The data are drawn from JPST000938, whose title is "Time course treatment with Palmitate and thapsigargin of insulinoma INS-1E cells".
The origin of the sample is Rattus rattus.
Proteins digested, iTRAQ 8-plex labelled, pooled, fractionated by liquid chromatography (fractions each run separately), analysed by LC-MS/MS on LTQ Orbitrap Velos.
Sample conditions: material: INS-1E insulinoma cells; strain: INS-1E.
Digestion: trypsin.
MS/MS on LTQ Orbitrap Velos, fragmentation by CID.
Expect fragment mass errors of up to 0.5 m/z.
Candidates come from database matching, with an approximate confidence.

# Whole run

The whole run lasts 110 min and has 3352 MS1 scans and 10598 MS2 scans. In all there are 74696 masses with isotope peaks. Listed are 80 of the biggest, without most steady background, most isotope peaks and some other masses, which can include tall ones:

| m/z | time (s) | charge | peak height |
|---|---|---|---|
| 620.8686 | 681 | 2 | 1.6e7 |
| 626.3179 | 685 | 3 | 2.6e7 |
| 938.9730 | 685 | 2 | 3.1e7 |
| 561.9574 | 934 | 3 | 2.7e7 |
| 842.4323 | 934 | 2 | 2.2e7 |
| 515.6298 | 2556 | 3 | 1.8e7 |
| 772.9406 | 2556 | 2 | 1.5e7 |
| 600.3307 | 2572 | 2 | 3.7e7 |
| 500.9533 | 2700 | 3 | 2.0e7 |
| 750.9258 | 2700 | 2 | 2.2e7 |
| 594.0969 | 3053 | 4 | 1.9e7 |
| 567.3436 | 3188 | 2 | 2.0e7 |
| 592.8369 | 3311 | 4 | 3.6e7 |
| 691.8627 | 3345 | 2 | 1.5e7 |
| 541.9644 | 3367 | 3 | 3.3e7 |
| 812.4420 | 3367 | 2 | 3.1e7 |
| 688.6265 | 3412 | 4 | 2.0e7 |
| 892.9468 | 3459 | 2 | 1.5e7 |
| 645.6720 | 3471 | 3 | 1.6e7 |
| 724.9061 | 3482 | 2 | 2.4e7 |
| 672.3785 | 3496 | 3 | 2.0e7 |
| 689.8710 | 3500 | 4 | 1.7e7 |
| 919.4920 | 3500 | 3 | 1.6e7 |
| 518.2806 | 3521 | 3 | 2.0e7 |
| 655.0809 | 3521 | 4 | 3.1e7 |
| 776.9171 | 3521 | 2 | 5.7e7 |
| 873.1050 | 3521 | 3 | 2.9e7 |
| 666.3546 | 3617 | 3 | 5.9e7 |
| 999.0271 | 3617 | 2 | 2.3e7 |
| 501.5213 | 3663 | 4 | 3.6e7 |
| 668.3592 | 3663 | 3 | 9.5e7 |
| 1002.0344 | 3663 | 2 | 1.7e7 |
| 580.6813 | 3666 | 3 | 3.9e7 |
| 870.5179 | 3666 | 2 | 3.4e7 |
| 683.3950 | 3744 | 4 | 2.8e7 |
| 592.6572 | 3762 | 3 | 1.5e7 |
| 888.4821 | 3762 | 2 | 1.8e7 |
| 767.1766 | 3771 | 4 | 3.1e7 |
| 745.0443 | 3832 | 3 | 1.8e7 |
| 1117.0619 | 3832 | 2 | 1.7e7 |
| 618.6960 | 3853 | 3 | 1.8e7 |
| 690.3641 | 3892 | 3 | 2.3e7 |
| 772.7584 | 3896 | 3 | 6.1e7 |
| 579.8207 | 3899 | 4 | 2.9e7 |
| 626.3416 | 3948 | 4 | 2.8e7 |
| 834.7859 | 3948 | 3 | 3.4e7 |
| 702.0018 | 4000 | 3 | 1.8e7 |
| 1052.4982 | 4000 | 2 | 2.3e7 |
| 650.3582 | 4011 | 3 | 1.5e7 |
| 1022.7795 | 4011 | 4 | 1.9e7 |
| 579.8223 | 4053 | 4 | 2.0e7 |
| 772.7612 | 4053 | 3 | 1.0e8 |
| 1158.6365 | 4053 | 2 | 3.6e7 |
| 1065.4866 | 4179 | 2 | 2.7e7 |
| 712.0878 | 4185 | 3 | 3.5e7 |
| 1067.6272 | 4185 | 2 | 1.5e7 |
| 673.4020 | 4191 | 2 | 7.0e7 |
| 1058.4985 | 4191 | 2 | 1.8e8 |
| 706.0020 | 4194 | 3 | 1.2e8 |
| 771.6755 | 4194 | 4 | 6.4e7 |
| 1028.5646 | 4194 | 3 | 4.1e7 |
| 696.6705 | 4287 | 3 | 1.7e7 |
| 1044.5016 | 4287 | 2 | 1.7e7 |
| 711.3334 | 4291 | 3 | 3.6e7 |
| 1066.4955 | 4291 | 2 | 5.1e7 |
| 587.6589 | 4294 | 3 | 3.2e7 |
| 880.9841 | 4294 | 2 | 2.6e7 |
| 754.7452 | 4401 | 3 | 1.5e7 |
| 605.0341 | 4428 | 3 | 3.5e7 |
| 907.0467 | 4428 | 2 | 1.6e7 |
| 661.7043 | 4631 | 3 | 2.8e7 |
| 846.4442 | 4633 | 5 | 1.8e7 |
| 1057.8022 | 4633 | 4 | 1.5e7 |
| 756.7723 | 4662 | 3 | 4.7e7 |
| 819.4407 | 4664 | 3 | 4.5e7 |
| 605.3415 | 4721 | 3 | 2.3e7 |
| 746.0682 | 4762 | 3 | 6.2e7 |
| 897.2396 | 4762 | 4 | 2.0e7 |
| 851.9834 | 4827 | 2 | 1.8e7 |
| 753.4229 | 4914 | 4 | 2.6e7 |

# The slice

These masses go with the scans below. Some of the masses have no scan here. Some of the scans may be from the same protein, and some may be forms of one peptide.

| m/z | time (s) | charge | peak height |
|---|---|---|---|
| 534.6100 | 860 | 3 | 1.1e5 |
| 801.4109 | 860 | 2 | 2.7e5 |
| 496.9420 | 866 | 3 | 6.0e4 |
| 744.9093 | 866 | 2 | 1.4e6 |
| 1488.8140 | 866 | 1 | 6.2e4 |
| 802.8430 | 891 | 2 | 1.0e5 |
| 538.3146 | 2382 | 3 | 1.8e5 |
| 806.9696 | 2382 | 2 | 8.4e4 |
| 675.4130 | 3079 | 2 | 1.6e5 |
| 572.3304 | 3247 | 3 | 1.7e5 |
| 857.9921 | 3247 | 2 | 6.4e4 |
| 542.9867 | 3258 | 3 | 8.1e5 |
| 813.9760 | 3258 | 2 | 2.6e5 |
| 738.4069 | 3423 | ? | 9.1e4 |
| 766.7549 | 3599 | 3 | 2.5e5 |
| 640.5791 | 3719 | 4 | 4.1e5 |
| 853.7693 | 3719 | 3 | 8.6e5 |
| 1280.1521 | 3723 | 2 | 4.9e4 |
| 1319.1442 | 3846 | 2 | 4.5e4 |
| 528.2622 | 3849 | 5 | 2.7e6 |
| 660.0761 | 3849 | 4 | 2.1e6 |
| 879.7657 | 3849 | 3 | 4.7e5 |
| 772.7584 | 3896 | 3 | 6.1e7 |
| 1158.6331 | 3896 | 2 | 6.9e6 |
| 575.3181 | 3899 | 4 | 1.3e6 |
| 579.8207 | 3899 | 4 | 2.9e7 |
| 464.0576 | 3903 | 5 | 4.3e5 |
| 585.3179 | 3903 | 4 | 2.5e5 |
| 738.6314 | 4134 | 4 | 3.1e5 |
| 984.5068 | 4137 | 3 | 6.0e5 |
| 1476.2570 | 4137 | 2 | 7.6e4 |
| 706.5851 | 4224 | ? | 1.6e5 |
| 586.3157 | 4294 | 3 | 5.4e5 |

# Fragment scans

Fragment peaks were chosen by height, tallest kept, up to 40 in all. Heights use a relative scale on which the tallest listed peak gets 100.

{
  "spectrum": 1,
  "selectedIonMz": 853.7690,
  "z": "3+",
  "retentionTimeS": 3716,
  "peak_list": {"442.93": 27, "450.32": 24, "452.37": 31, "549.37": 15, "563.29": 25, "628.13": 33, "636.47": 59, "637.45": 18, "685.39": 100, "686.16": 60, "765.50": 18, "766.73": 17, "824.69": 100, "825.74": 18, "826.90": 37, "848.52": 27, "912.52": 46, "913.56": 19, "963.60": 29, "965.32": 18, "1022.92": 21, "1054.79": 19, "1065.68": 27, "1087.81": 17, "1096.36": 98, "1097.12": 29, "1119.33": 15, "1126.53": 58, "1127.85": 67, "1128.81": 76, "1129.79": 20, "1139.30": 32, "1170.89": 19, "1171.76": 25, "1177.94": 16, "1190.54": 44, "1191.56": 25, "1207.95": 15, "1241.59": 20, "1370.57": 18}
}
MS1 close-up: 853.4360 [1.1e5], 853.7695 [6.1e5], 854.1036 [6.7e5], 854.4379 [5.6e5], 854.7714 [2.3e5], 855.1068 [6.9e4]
Ion assignments: 450.32 (y3), 549.37 (y4), 636.47 (y5), 765.50 (y6), 912.52 (y7), 1190.54 (y9), 1054.79 (y14++), 452.37 (b1), 442.93 (b2++), 563.29 (b4++), 628.13 (b5++), 685.39 (b6++), 824.69 (b8++), 637.45 (y5 iso1), 913.56 (y7 iso1), 1191.56 (y9 iso1)
Peptide: (+304.21)-FK(+304.21)LQEDYDM(+15.99)ESVFQR
Conf.: secure
Other possibilities: none in contention
Protein: Serpin family B member 9 (Serpinb9, A0A8I6A0T8, Rattus norvegicus)

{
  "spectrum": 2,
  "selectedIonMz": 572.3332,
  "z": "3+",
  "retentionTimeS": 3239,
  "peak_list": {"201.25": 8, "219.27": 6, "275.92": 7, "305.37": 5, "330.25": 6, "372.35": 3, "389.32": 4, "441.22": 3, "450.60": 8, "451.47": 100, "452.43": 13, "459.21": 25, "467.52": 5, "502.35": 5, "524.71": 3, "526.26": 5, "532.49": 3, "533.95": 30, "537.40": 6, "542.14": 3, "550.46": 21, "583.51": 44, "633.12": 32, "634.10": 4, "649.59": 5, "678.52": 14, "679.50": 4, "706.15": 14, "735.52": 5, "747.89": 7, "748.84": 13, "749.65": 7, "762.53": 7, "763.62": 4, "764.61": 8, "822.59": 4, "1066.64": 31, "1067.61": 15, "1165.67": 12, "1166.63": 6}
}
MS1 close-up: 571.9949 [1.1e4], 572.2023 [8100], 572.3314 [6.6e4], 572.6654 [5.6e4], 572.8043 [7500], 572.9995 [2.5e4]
Ion assignments: 451.47 (y1), 550.46 (y2), 275.92 (y2++), 649.59 (y3), 764.61 (y4), 678.52 (b3), 735.52 (b4), 822.59 (b5), 1066.64 (b7), 533.95 (b7++), 1165.67 (b8), 583.51 (b8++), 633.12 (b9++), 532.49 (y2-H2O), 467.52 (b6-H2O++), 537.40 (a2), 452.43 (y1 iso1), 679.50 (b3 iso1), 1067.61 (b7 iso1), 1166.63 (b8 iso1)
Peptide: (+304.21)-PYLGSEDVVK(+304.21)
Conf.: secure
Other possibilities: none in contention
Protein: AP complex subunit beta (Ap4b1, A0A8I6A896, Rattus norvegicus)

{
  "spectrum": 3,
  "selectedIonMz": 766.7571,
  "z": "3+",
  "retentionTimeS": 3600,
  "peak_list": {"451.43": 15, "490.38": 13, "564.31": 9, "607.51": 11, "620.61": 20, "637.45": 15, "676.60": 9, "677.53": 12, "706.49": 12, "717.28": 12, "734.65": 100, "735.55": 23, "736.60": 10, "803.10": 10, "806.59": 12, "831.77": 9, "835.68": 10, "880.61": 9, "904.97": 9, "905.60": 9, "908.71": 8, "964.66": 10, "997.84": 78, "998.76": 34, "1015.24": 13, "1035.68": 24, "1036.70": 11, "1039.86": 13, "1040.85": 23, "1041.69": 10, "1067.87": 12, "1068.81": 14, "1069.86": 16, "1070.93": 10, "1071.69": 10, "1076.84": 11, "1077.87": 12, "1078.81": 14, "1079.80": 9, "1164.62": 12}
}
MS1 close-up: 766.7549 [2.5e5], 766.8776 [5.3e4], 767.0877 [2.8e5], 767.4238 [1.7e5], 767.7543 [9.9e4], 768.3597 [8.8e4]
Ion assignments: 607.51 (y2), 835.68 (y4), 964.66 (y5), 1035.68 (y6), 831.77 (y12++), 904.97 (y13++), 490.38 (b2), 637.45 (b3), 706.49 (b4), 1164.62 (b8), 1036.70 (y6 iso1)
Peptide: (+304.21)-GQFS(-18.01)TDELVAEVEK(+304.21)R
Conf.: outside chance
Other possibilities: (+304.21)-GQFST(-18.01)DELVAEVEK(+304.21)R (outside chance); (+304.21)-GQFSTD(-18.01)ELVAEVEK(+304.21)R (outside chance); (+304.21)-GQFSTDE(-18.01)LVAEVEK(+304.21)R (outside chance)
Positional isomers that this scan does not fully resolve.
Protein: Clathrin heavy chain 1 (Cltc, P11442, Rattus norvegicus)

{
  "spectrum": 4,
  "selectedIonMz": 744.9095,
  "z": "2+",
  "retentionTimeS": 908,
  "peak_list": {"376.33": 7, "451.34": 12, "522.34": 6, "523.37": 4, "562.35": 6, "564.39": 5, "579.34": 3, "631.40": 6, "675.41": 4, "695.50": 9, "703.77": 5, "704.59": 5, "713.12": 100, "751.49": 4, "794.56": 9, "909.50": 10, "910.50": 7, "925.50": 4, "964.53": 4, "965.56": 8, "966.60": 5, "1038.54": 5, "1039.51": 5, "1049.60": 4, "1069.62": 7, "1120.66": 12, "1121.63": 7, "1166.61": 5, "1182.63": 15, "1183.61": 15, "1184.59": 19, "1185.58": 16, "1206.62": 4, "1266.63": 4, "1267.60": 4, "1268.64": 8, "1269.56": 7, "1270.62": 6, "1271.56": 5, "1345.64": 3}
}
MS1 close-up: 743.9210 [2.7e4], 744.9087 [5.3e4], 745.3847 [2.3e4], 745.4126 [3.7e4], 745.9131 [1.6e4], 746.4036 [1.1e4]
Ion assignments: 451.34 (y1), 564.39 (y2), 794.56 (y4), 909.50 (y5), 376.33 (b1), 523.37 (b2), 695.50 (b4), 925.50 (b6), 1038.54 (b7), 675.41 (y3-H2O), 562.35 (b3-H2O), 910.50 (y5 iso1)
Peptide: (+304.21)-AM(+15.99)GDTEIK(+304.21)
Conf.: secure
Other possibilities: none in contention
Protein: Coatomer subunit beta' (Copb2, O35142, Rattus norvegicus)

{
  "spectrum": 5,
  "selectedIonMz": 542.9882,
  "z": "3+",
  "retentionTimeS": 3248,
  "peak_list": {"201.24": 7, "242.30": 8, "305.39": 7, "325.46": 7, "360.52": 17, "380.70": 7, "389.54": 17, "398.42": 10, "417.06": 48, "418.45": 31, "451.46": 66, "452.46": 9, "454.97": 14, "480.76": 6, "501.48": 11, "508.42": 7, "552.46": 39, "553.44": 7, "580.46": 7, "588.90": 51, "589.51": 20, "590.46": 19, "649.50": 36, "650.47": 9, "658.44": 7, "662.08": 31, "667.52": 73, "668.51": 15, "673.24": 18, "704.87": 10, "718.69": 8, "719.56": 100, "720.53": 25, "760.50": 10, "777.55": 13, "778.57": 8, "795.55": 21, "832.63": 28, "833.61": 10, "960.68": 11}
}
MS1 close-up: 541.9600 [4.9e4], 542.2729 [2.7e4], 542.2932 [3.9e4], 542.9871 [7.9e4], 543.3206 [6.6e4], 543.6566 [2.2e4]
Ion assignments: 451.46 (y1), 552.46 (y2), 667.52 (y3), 795.55 (y4), 398.42 (y4++), 454.97 (y5++), 418.45 (b1), 719.56 (b4), 360.52 (b4++), 832.63 (b5), 417.06 (b5++), 960.68 (b6), 480.76 (b6++), 588.90 (b8++), 649.50 (y3-H2O), 777.55 (y4-H2O), 389.54 (y4-H2O++), 501.48 (b2-H2O), 452.46 (y1 iso1), 553.44 (y2 iso1), 668.51 (y3 iso1), 720.53 (b4 iso1), 778.57 (y4-H2O iso1), 833.61 (b5 iso1)
Peptide: (+304.21)-LTAELQDTK(+304.21)
Conf.: secure
Other possibilities: none in contention
Protein: Unconventional myosin-XVIIIa (Myo18a, D3ZFD0, Rattus norvegicus)

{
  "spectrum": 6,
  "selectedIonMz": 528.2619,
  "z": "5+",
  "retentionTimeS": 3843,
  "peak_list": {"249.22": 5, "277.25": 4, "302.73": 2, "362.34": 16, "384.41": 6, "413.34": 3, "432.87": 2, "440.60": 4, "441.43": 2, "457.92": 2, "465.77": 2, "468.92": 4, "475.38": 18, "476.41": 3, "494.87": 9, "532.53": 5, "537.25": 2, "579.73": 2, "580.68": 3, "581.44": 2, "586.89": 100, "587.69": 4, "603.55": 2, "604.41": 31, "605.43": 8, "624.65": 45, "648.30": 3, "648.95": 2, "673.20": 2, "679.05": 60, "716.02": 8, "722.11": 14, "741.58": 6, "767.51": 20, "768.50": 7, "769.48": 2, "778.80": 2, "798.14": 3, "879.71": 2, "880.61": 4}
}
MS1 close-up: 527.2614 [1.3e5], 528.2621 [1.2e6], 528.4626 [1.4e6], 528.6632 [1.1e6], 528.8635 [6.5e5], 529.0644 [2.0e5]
Ion assignments: 413.34 (y3), 457.92 (y7++), 648.30 (y10++), 741.58 (y12++), 494.87 (y12+++), 879.71 (y14++), 586.89 (y14+++), 624.65 (y15+++), 679.05 (y16+++), 722.11 (y17+++), 362.34 (b1), 475.38 (b2), 604.41 (b3), 767.51 (b4), 880.61 (b5), 476.41 (b2 iso1), 605.43 (b3 iso1), 768.50 (b4 iso1)
Peptide: (+304.21)-GLEYLYLSVHDEDRDDHTR
Conf.: secure
Other possibilities: none in contention
Protein: Cytoplasmic dynein 1 light intermediate chain 2 (Dync1li2, Q62698, Rattus norvegicus)

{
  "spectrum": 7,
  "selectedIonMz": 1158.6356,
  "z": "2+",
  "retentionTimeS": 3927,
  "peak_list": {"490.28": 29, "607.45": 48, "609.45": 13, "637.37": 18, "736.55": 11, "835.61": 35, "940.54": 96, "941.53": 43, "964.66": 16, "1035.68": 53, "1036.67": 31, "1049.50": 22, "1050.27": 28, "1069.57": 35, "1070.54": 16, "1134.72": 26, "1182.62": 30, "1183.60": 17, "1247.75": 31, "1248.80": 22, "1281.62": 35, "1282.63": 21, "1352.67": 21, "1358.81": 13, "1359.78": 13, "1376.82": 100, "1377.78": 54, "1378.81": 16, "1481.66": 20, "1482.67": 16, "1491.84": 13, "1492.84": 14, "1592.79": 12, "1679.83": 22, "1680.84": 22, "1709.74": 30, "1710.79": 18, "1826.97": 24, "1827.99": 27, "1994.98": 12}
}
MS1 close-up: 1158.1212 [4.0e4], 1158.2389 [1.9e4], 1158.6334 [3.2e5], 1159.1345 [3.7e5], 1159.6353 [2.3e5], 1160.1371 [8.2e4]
Ion assignments: 607.45 (y2), 736.55 (y3), 835.61 (y4), 964.66 (y5), 1035.68 (y6), 1134.72 (y7), 1247.75 (y8), 1376.82 (y9), 1491.84 (y10), 1592.79 (y11), 1679.83 (y12), 1826.97 (y13), 490.28 (b2), 637.37 (b3), 940.54 (b6), 1069.57 (b7), 1182.62 (b8), 1281.62 (b9), 1352.67 (b10), 1481.66 (b11), 1709.74 (b13), 1358.81 (y9-H2O), 609.45 (a3), 941.53 (b6 iso1), 1036.67 (y6 iso1), 1070.54 (b7 iso1), 1183.60 (b8 iso1), 1248.80 (y8 iso1), 1282.63 (b9 iso1), 1377.78 (y9 iso1), 1482.67 (b11 iso1), 1492.84 (y10 iso1), 1680.84 (y12 iso1), 1710.79 (b13 iso1), 1827.99 (y13 iso1)
Peptide: (+304.21)-GQFSTDELVAEVEK(+304.21)R
Conf.: secure
Other possibilities: none in contention
Protein: Clathrin heavy chain 1 (Cltc, P11442, Rattus norvegicus)

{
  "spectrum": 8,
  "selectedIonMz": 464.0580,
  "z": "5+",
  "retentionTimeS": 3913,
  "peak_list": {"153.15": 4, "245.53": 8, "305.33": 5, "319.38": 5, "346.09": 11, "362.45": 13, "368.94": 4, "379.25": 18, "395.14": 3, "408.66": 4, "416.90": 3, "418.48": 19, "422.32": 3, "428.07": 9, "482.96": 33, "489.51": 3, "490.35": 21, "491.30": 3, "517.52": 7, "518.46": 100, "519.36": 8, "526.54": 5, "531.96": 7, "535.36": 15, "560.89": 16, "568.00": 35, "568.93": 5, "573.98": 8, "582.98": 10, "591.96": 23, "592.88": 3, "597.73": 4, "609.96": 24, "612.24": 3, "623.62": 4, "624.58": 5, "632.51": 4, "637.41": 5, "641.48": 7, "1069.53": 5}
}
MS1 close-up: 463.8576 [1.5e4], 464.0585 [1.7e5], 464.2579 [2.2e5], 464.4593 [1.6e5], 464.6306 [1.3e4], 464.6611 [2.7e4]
Same neutral mass as scan 7, in a different charge state and at about the same time. The peaks in common include scan 7's b2, b3 and b7.
Ion assignments: 368.94 (y3++), 418.48 (y4++), 482.96 (y5++), 518.46 (y6++), 568.00 (y7++), 379.25 (y7+++), 624.58 (y8++), 560.89 (y12+++), 609.96 (y13+++), 362.45 (b1), 490.35 (b2), 637.41 (b3), 1069.53 (b7), 535.36 (b7++), 591.96 (b8++), 641.48 (b9++), 582.98 (b8-H2O++), 632.51 (b9-H2O++), 491.30 (b2 iso1)
Peptide: (+304.21)-GQFSTDELVAEVEK(+304.21)R
Conf.: secure
Other possibilities: none in contention
Protein: Clathrin heavy chain 1 (Cltc, P11442, Rattus norvegicus)

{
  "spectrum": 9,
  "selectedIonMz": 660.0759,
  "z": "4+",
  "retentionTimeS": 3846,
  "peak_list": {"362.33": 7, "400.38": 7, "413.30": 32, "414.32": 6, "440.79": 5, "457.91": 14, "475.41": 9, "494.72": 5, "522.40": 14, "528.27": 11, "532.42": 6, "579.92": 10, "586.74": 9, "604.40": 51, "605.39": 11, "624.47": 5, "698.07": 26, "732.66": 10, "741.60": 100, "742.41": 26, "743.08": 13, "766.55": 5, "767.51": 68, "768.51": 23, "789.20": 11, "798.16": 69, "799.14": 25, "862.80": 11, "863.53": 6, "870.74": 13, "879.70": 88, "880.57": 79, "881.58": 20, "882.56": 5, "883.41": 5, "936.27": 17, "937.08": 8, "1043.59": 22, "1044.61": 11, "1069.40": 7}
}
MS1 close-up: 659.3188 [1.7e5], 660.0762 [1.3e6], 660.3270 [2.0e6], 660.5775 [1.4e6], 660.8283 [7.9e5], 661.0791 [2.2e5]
The same neutral mass as scan 6, in a different charge state and at about the same time. The peaks in common include scan 6's b4, y3, y7++, y12++, y12+++, y14++, y14+++ and y15+++.
Ion assignments: 413.30 (y3), 528.27 (y4), 400.38 (y6++), 457.91 (y7++), 579.92 (y9++), 698.07 (y11++), 741.60 (y12++), 494.72 (y12+++), 532.42 (y13+++), 879.70 (y14++), 586.74 (y14+++), 936.27 (y15++), 624.47 (y15+++), 362.33 (b1), 475.41 (b2), 604.40 (b3), 767.51 (b4), 440.79 (b5++), 862.80 (b12++), 863.53 (b5-NH3), 522.40 (y8++ or b6++), 789.20 (b11-H2O++ or y13-H2O++), 798.16 (b11++ or y13++), 1043.59 (b6 or y8), 414.32 (y3 iso1), 605.39 (b3 iso1), 768.51 (b4 iso1)
Peptide: (+304.21)-GLEYLYLSVHDEDRDDHTR
Conf.: secure
Other possibilities: none in contention
Protein: Cytoplasmic dynein 1 light intermediate chain 2 (Dync1li2, Q62698, Rattus norvegicus)

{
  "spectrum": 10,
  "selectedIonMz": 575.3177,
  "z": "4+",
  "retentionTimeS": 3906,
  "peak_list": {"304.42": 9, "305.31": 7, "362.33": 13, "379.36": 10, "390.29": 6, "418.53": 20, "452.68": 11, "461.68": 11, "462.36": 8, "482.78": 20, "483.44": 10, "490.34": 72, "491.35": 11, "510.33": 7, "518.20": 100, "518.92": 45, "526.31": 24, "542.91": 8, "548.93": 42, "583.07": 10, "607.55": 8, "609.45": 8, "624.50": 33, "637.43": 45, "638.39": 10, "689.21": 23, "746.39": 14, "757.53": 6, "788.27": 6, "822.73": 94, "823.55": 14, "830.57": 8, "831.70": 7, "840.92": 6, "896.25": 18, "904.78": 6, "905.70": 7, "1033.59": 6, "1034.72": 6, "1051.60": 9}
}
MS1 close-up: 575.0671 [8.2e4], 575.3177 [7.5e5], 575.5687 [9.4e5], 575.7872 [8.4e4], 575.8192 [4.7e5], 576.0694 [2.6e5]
Relative to scan 8, the neutral mass is about 18.01 Da lighter. Recurring here: that scan's b1, b2, b3, y4++, y5++, y7+++ and y8++. Moved by the same mass, divided by the ion's charge: that scan's b7 to 1051.60, b7++ to 526.31, b8++ to 583.07.
Ion assignments: 607.55 (y2), 304.42 (y2++), 418.53 (y4++), 482.78 (y5++), 379.36 (y7+++), 624.50 (y8++), 689.21 (y9++), 746.39 (y10++), 788.27 (y11++), 362.33 (b1), 490.34 (b2), 637.43 (b3), 1051.60 (b7), 526.31 (b7++), 583.07 (b8++), 822.73 (y12-H2O++), 896.25 (y13-H2O++), 1033.59 (b7-H2O), 462.36 (a2), 609.45 (a3), 491.35 (b2 iso1), 638.39 (b3 iso1)
Peptide: (+304.21)-GQFST(-18.01)DELVAEVEK(+304.21)R
Conf.: uncertain
Other possibilities: (+304.21)-GQFS(-18.01)TDELVAEVEK(+304.21)R (outside chance); (+304.21)-GQFSTD(-18.01)ELVAEVEK(+304.21)R (outside chance)
Positional isomers that this scan does not fully resolve.
Protein: Clathrin heavy chain 1 (Cltc, P11442, Rattus norvegicus)

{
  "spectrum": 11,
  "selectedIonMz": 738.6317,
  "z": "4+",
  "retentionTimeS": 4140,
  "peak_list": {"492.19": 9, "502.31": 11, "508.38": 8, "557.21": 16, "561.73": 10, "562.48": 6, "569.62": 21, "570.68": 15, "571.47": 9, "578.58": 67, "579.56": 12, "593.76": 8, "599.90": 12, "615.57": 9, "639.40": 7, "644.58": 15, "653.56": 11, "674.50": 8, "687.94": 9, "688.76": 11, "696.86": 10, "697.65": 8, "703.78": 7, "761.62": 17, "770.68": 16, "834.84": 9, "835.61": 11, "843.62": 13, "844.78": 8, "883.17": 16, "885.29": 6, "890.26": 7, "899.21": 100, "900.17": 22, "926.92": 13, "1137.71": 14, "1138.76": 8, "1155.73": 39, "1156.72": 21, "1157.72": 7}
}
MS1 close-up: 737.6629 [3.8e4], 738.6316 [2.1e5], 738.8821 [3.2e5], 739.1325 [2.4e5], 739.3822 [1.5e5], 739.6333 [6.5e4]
Ion assignments: 502.31 (y4), 615.57 (y5), 843.62 (y7), 1155.73 (y11), 578.58 (y11++), 653.56 (b9++), 696.86 (b10++), 770.68 (b11++), 834.84 (b12++), 899.21 (b13++), 1137.71 (y11-H2O), 844.78 (y7 iso1), 1138.76 (y11-H2O iso1), 1156.72 (y11 iso1)
Peptide: (+304.21)-HQLATDSTFSM(+15.99)EQPGGTLDLTLIR
Conf.: probable
Other possibilities: none in contention
Protein: Transcription intermediary factor 1-beta (Trim28, O08629, Rattus norvegicus)

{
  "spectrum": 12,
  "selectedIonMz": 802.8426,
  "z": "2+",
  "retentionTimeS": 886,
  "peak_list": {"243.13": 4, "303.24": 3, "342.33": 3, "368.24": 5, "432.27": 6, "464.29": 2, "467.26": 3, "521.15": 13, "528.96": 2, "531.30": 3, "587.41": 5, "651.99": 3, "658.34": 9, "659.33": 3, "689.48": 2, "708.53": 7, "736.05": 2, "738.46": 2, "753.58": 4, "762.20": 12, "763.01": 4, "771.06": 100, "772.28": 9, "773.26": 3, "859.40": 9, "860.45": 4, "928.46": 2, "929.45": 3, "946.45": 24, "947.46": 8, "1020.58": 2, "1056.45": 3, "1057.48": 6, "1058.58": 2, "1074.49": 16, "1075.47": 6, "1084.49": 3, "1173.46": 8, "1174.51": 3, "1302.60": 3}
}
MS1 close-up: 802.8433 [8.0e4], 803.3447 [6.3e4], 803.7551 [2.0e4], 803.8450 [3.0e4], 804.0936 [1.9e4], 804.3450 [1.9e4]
Ion assignments: 464.29 (y3), 521.15 (y4), 658.34 (y5), 859.40 (y7), 946.45 (y8), 1074.49 (y9), 1173.46 (y10), 587.41 (y10++), 1302.60 (y11), 651.99 (y11++), 708.53 (y12++), 303.24 (b2), 432.27 (b3), 531.30 (b4), 659.33 (b5), 1084.49 (b9), 928.46 (y8-H2O), 1056.45 (y9-H2O), 1057.48 (y9-NH3), 860.45 (y7 iso1), 1058.58 (y9-NH3 iso1), 1075.47 (y9 iso1), 1174.51 (y10 iso1)
Peptide: (+42.01)-M(+15.99)LEVQSSNHGC(+57.02)ER
Conf.: secure
Other possibilities: none in contention
Protein: Dual specificity protein phosphatase 12 (Dusp12, Q9JIM4, Rattus norvegicus)

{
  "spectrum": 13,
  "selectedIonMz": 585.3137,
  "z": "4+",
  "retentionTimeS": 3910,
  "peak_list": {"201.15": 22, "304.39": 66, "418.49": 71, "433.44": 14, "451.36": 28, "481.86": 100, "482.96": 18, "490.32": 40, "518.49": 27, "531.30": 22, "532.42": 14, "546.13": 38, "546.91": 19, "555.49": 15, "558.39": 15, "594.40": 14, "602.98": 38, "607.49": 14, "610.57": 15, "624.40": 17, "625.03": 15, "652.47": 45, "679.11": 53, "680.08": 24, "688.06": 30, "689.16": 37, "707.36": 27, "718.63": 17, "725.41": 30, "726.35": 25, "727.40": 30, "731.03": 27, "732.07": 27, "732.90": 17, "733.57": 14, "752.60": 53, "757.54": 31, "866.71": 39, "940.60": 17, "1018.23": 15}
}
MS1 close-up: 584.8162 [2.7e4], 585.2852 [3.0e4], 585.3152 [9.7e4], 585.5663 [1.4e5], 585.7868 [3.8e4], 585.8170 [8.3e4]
Against scan 8, the neutral mass is about 21.97 Da heavier. The peaks in common include scan 8's b2, y4++, y6++ and y8++. Moved by the same mass, divided by the ion's charge: scan 8's b7++ to 546.13, b8++ to 602.98, b9++ to 652.47.
Ion assignments: 607.49 (y2), 304.39 (y2++), 418.49 (y4++), 518.49 (y6++), 624.40 (y8++), 689.16 (y9++), 757.54 (y10++), 490.32 (b2), 546.13 (b7++), 602.98 (b8++), 652.47 (b9++), 688.06 (b10++), 752.60 (b11++), 866.71 (b13++), 707.36 (b4-NH3), 679.11 (b10-H2O++)
Peptide: (+304.21)-GQFSTDELVAEVEK(+304.21)R plus a sodium ion in place of a proton (+21.982 Da), site not determined
Conf.: probable
Other possibilities: none in contention
Protein: Clathrin heavy chain 1 (Cltc, P11442, Rattus norvegicus)

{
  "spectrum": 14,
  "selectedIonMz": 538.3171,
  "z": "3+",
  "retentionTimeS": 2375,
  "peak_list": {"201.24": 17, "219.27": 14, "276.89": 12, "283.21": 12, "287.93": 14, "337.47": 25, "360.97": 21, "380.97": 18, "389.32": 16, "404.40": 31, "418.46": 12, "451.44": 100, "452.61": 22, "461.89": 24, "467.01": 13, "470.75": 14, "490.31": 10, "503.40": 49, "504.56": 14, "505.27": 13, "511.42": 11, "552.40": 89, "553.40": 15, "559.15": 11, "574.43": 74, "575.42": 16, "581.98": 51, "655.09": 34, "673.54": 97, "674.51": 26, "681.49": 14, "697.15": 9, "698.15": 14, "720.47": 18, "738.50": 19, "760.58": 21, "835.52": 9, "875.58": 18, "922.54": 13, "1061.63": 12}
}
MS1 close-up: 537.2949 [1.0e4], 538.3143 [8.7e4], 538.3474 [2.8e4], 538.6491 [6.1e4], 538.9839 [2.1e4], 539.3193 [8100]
Ion assignments: 451.44 (y1), 552.40 (y2), 276.89 (y2++), 681.49 (y3), 738.50 (y4), 470.75 (y6++), 404.40 (b1), 503.40 (b2), 574.43 (b3), 287.93 (b3++), 673.54 (b4), 337.47 (b4++), 760.58 (b5), 380.97 (b5++), 875.58 (b6), 467.01 (b7++), 1061.63 (b8), 581.98 (b9++), 720.47 (y4-H2O), 835.52 (y5-H2O), 418.46 (y5-H2O++), 922.54 (y6-H2O), 461.89 (y6-H2O++), 511.42 (y7-H2O++), 452.61 (y1 iso1), 504.56 (b2 iso1), 553.40 (y2 iso1), 575.42 (b3 iso1), 674.51 (b4 iso1)
Peptide: (+304.21)-VVAVSDGETK(+304.21)
Conf.: secure
Other possibilities: none in contention
Protein: 5'-3' exoribonuclease 1 (Xrn1, D4ABN8, Rattus norvegicus)

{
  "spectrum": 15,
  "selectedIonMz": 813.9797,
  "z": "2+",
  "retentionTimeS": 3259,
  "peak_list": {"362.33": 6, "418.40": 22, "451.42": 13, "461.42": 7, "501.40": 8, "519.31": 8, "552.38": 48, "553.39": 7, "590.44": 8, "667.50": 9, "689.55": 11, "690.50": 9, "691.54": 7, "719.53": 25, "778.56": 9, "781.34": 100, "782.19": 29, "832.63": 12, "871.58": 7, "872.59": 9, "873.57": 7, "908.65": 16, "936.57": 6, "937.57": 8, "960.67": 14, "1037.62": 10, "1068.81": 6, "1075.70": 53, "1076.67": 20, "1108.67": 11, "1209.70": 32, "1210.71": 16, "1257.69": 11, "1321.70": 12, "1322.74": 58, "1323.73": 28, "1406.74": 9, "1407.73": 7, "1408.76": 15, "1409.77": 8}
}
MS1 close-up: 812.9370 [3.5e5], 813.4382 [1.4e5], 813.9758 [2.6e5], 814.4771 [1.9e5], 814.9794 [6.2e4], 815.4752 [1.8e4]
Same neutral mass as scan 5, in a different charge state and at about the same time. Recurring here: that scan's b1, b4, b5, b6, y1, y2 and y3.
Ion assignments: 451.42 (y1), 552.38 (y2), 667.50 (y3), 908.65 (y5), 1037.62 (y6), 1108.67 (y7), 1209.70 (y8), 418.40 (b1), 590.44 (b3), 719.53 (b4), 832.63 (b5), 960.67 (b6), 1075.70 (b7), 778.56 (y4-NH3), 501.40 (b2-H2O), 519.31 (b2 or y6++), 553.39 (y2 iso1), 1076.67 (b7 iso1), 1210.71 (y8 iso1)
Peptide: (+304.21)-LTAELQDTK(+304.21)
Conf.: secure
Other possibilities: none in contention
Protein: Unconventional myosin-XVIIIa (Myo18a, D3ZFD0, Rattus norvegicus)

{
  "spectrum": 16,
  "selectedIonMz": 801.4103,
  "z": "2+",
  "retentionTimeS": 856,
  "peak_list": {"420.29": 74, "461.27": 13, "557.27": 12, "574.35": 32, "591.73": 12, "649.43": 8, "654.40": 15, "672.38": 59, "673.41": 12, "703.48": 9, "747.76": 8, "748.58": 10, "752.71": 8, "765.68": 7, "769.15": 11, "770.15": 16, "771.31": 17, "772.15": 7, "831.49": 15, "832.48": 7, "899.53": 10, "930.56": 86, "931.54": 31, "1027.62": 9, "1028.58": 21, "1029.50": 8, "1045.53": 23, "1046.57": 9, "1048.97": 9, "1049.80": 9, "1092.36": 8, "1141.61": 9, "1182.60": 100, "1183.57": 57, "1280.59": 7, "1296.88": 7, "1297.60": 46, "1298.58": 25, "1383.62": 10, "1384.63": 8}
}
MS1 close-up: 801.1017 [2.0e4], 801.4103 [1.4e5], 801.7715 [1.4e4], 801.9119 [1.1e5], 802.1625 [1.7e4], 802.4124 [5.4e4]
Ion assignments: 461.27 (y4), 574.35 (y5), 703.48 (y6), 831.49 (y7), 930.56 (y8), 1045.53 (y9), 1182.60 (y10), 591.73 (y10++), 420.29 (b1), 557.27 (b2), 672.38 (b3), 771.31 (b4), 899.53 (b5), 1141.61 (b7), 1027.62 (y9-H2O), 654.40 (b3-H2O), 1028.58 (b6 or y9-NH3), 673.41 (b3 iso1), 772.15 (b4 iso1), 832.48 (y7 iso1), 931.54 (y8 iso1), 1046.57 (y9 iso1), 1183.57 (y10 iso1)
Peptide: (+304.21)-DHDVQELGTQR
Conf.: secure
Other possibilities: none in contention
Protein: Ribonuclease P protein subunit p29 (Pop4, Q5M882, Rattus norvegicus)

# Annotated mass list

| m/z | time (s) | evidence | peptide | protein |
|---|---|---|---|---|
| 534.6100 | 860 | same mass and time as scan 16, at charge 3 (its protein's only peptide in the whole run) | (+304.21)-DHDVQELGTQR | Pop4 (rests on one peptide) |
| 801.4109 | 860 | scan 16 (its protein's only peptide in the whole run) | (+304.21)-DHDVQELGTQR | Pop4 (rests on one peptide) |
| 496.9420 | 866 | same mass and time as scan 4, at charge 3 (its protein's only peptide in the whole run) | (+304.21)-AM(+15.99)GDTEIK(+304.21) | Copb2 (rests on one peptide) |
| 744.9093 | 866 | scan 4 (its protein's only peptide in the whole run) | (+304.21)-AM(+15.99)GDTEIK(+304.21) | Copb2 (rests on one peptide) |
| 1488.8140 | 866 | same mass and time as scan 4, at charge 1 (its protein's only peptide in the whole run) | (+304.21)-AM(+15.99)GDTEIK(+304.21) | Copb2 (rests on one peptide) |
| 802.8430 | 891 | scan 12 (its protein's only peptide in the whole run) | (+42.01)-M(+15.99)LEVQSSNHGC(+57.02)ER | Dusp12 (rests on one peptide) |
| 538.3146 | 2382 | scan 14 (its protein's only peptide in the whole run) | (+304.21)-VVAVSDGETK(+304.21) | Xrn1 (rests on one peptide) |
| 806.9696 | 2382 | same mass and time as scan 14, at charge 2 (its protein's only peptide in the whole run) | (+304.21)-VVAVSDGETK(+304.21) | Xrn1 (rests on one peptide) |
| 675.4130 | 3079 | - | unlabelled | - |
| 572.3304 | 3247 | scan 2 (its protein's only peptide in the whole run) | (+304.21)-PYLGSEDVVK(+304.21) | Ap4b1 (rests on one peptide) |
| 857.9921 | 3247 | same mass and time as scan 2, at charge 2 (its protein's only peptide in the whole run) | (+304.21)-PYLGSEDVVK(+304.21) | Ap4b1 (rests on one peptide) |
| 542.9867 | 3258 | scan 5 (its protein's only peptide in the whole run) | (+304.21)-LTAELQDTK(+304.21) | Myo18a (rests on one peptide) |
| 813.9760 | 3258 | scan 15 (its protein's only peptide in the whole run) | (+304.21)-LTAELQDTK(+304.21) | Myo18a (rests on one peptide) |
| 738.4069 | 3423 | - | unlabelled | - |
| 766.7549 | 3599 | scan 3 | (+304.21)-GQFS(-18.01)TDELVAEVEK(+304.21)R (site uncertain) | Cltc |
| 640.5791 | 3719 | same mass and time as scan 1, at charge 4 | (+304.21)-FK(+304.21)LQEDYDM(+15.99)ESVFQR | Serpinb9 |
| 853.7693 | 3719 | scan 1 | (+304.21)-FK(+304.21)LQEDYDM(+15.99)ESVFQR | Serpinb9 |
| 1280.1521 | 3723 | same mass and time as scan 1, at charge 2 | (+304.21)-FK(+304.21)LQEDYDM(+15.99)ESVFQR | Serpinb9 |
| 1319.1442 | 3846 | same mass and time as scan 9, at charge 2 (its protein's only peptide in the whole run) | (+304.21)-GLEYLYLSVHDEDRDDHTR | Dync1li2 (rests on one peptide) |
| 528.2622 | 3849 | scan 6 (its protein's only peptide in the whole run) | (+304.21)-GLEYLYLSVHDEDRDDHTR | Dync1li2 (rests on one peptide) |
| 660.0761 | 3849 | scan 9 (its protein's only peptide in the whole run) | (+304.21)-GLEYLYLSVHDEDRDDHTR | Dync1li2 (rests on one peptide) |
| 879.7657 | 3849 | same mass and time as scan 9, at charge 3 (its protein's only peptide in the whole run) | (+304.21)-GLEYLYLSVHDEDRDDHTR | Dync1li2 (rests on one peptide) |
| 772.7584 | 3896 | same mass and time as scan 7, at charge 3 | (+304.21)-GQFSTDELVAEVEK(+304.21)R | Cltc |
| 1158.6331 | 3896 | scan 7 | (+304.21)-GQFSTDELVAEVEK(+304.21)R | Cltc |
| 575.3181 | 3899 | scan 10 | (+304.21)-GQFST(-18.01)DELVAEVEK(+304.21)R (site uncertain) | Cltc |
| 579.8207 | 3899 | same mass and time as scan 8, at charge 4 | (+304.21)-GQFSTDELVAEVEK(+304.21)R | Cltc |
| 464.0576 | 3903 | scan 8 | (+304.21)-GQFSTDELVAEVEK(+304.21)R | Cltc |
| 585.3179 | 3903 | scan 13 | (+304.21)-GQFSTDELVAEVEK(+304.21)R + a sodium ion in place of a proton (+21.982 Da) (site open) | Cltc |
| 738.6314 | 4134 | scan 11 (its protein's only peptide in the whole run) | (+304.21)-HQLATDSTFSM(+15.99)EQPGGTLDLTLIR | Trim28 (rests on one peptide) |
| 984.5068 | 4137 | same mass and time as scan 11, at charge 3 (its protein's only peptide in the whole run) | (+304.21)-HQLATDSTFSM(+15.99)EQPGGTLDLTLIR | Trim28 (rests on one peptide) |
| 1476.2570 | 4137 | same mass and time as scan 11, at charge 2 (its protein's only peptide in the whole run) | (+304.21)-HQLATDSTFSM(+15.99)EQPGGTLDLTLIR | Trim28 (rests on one peptide) |
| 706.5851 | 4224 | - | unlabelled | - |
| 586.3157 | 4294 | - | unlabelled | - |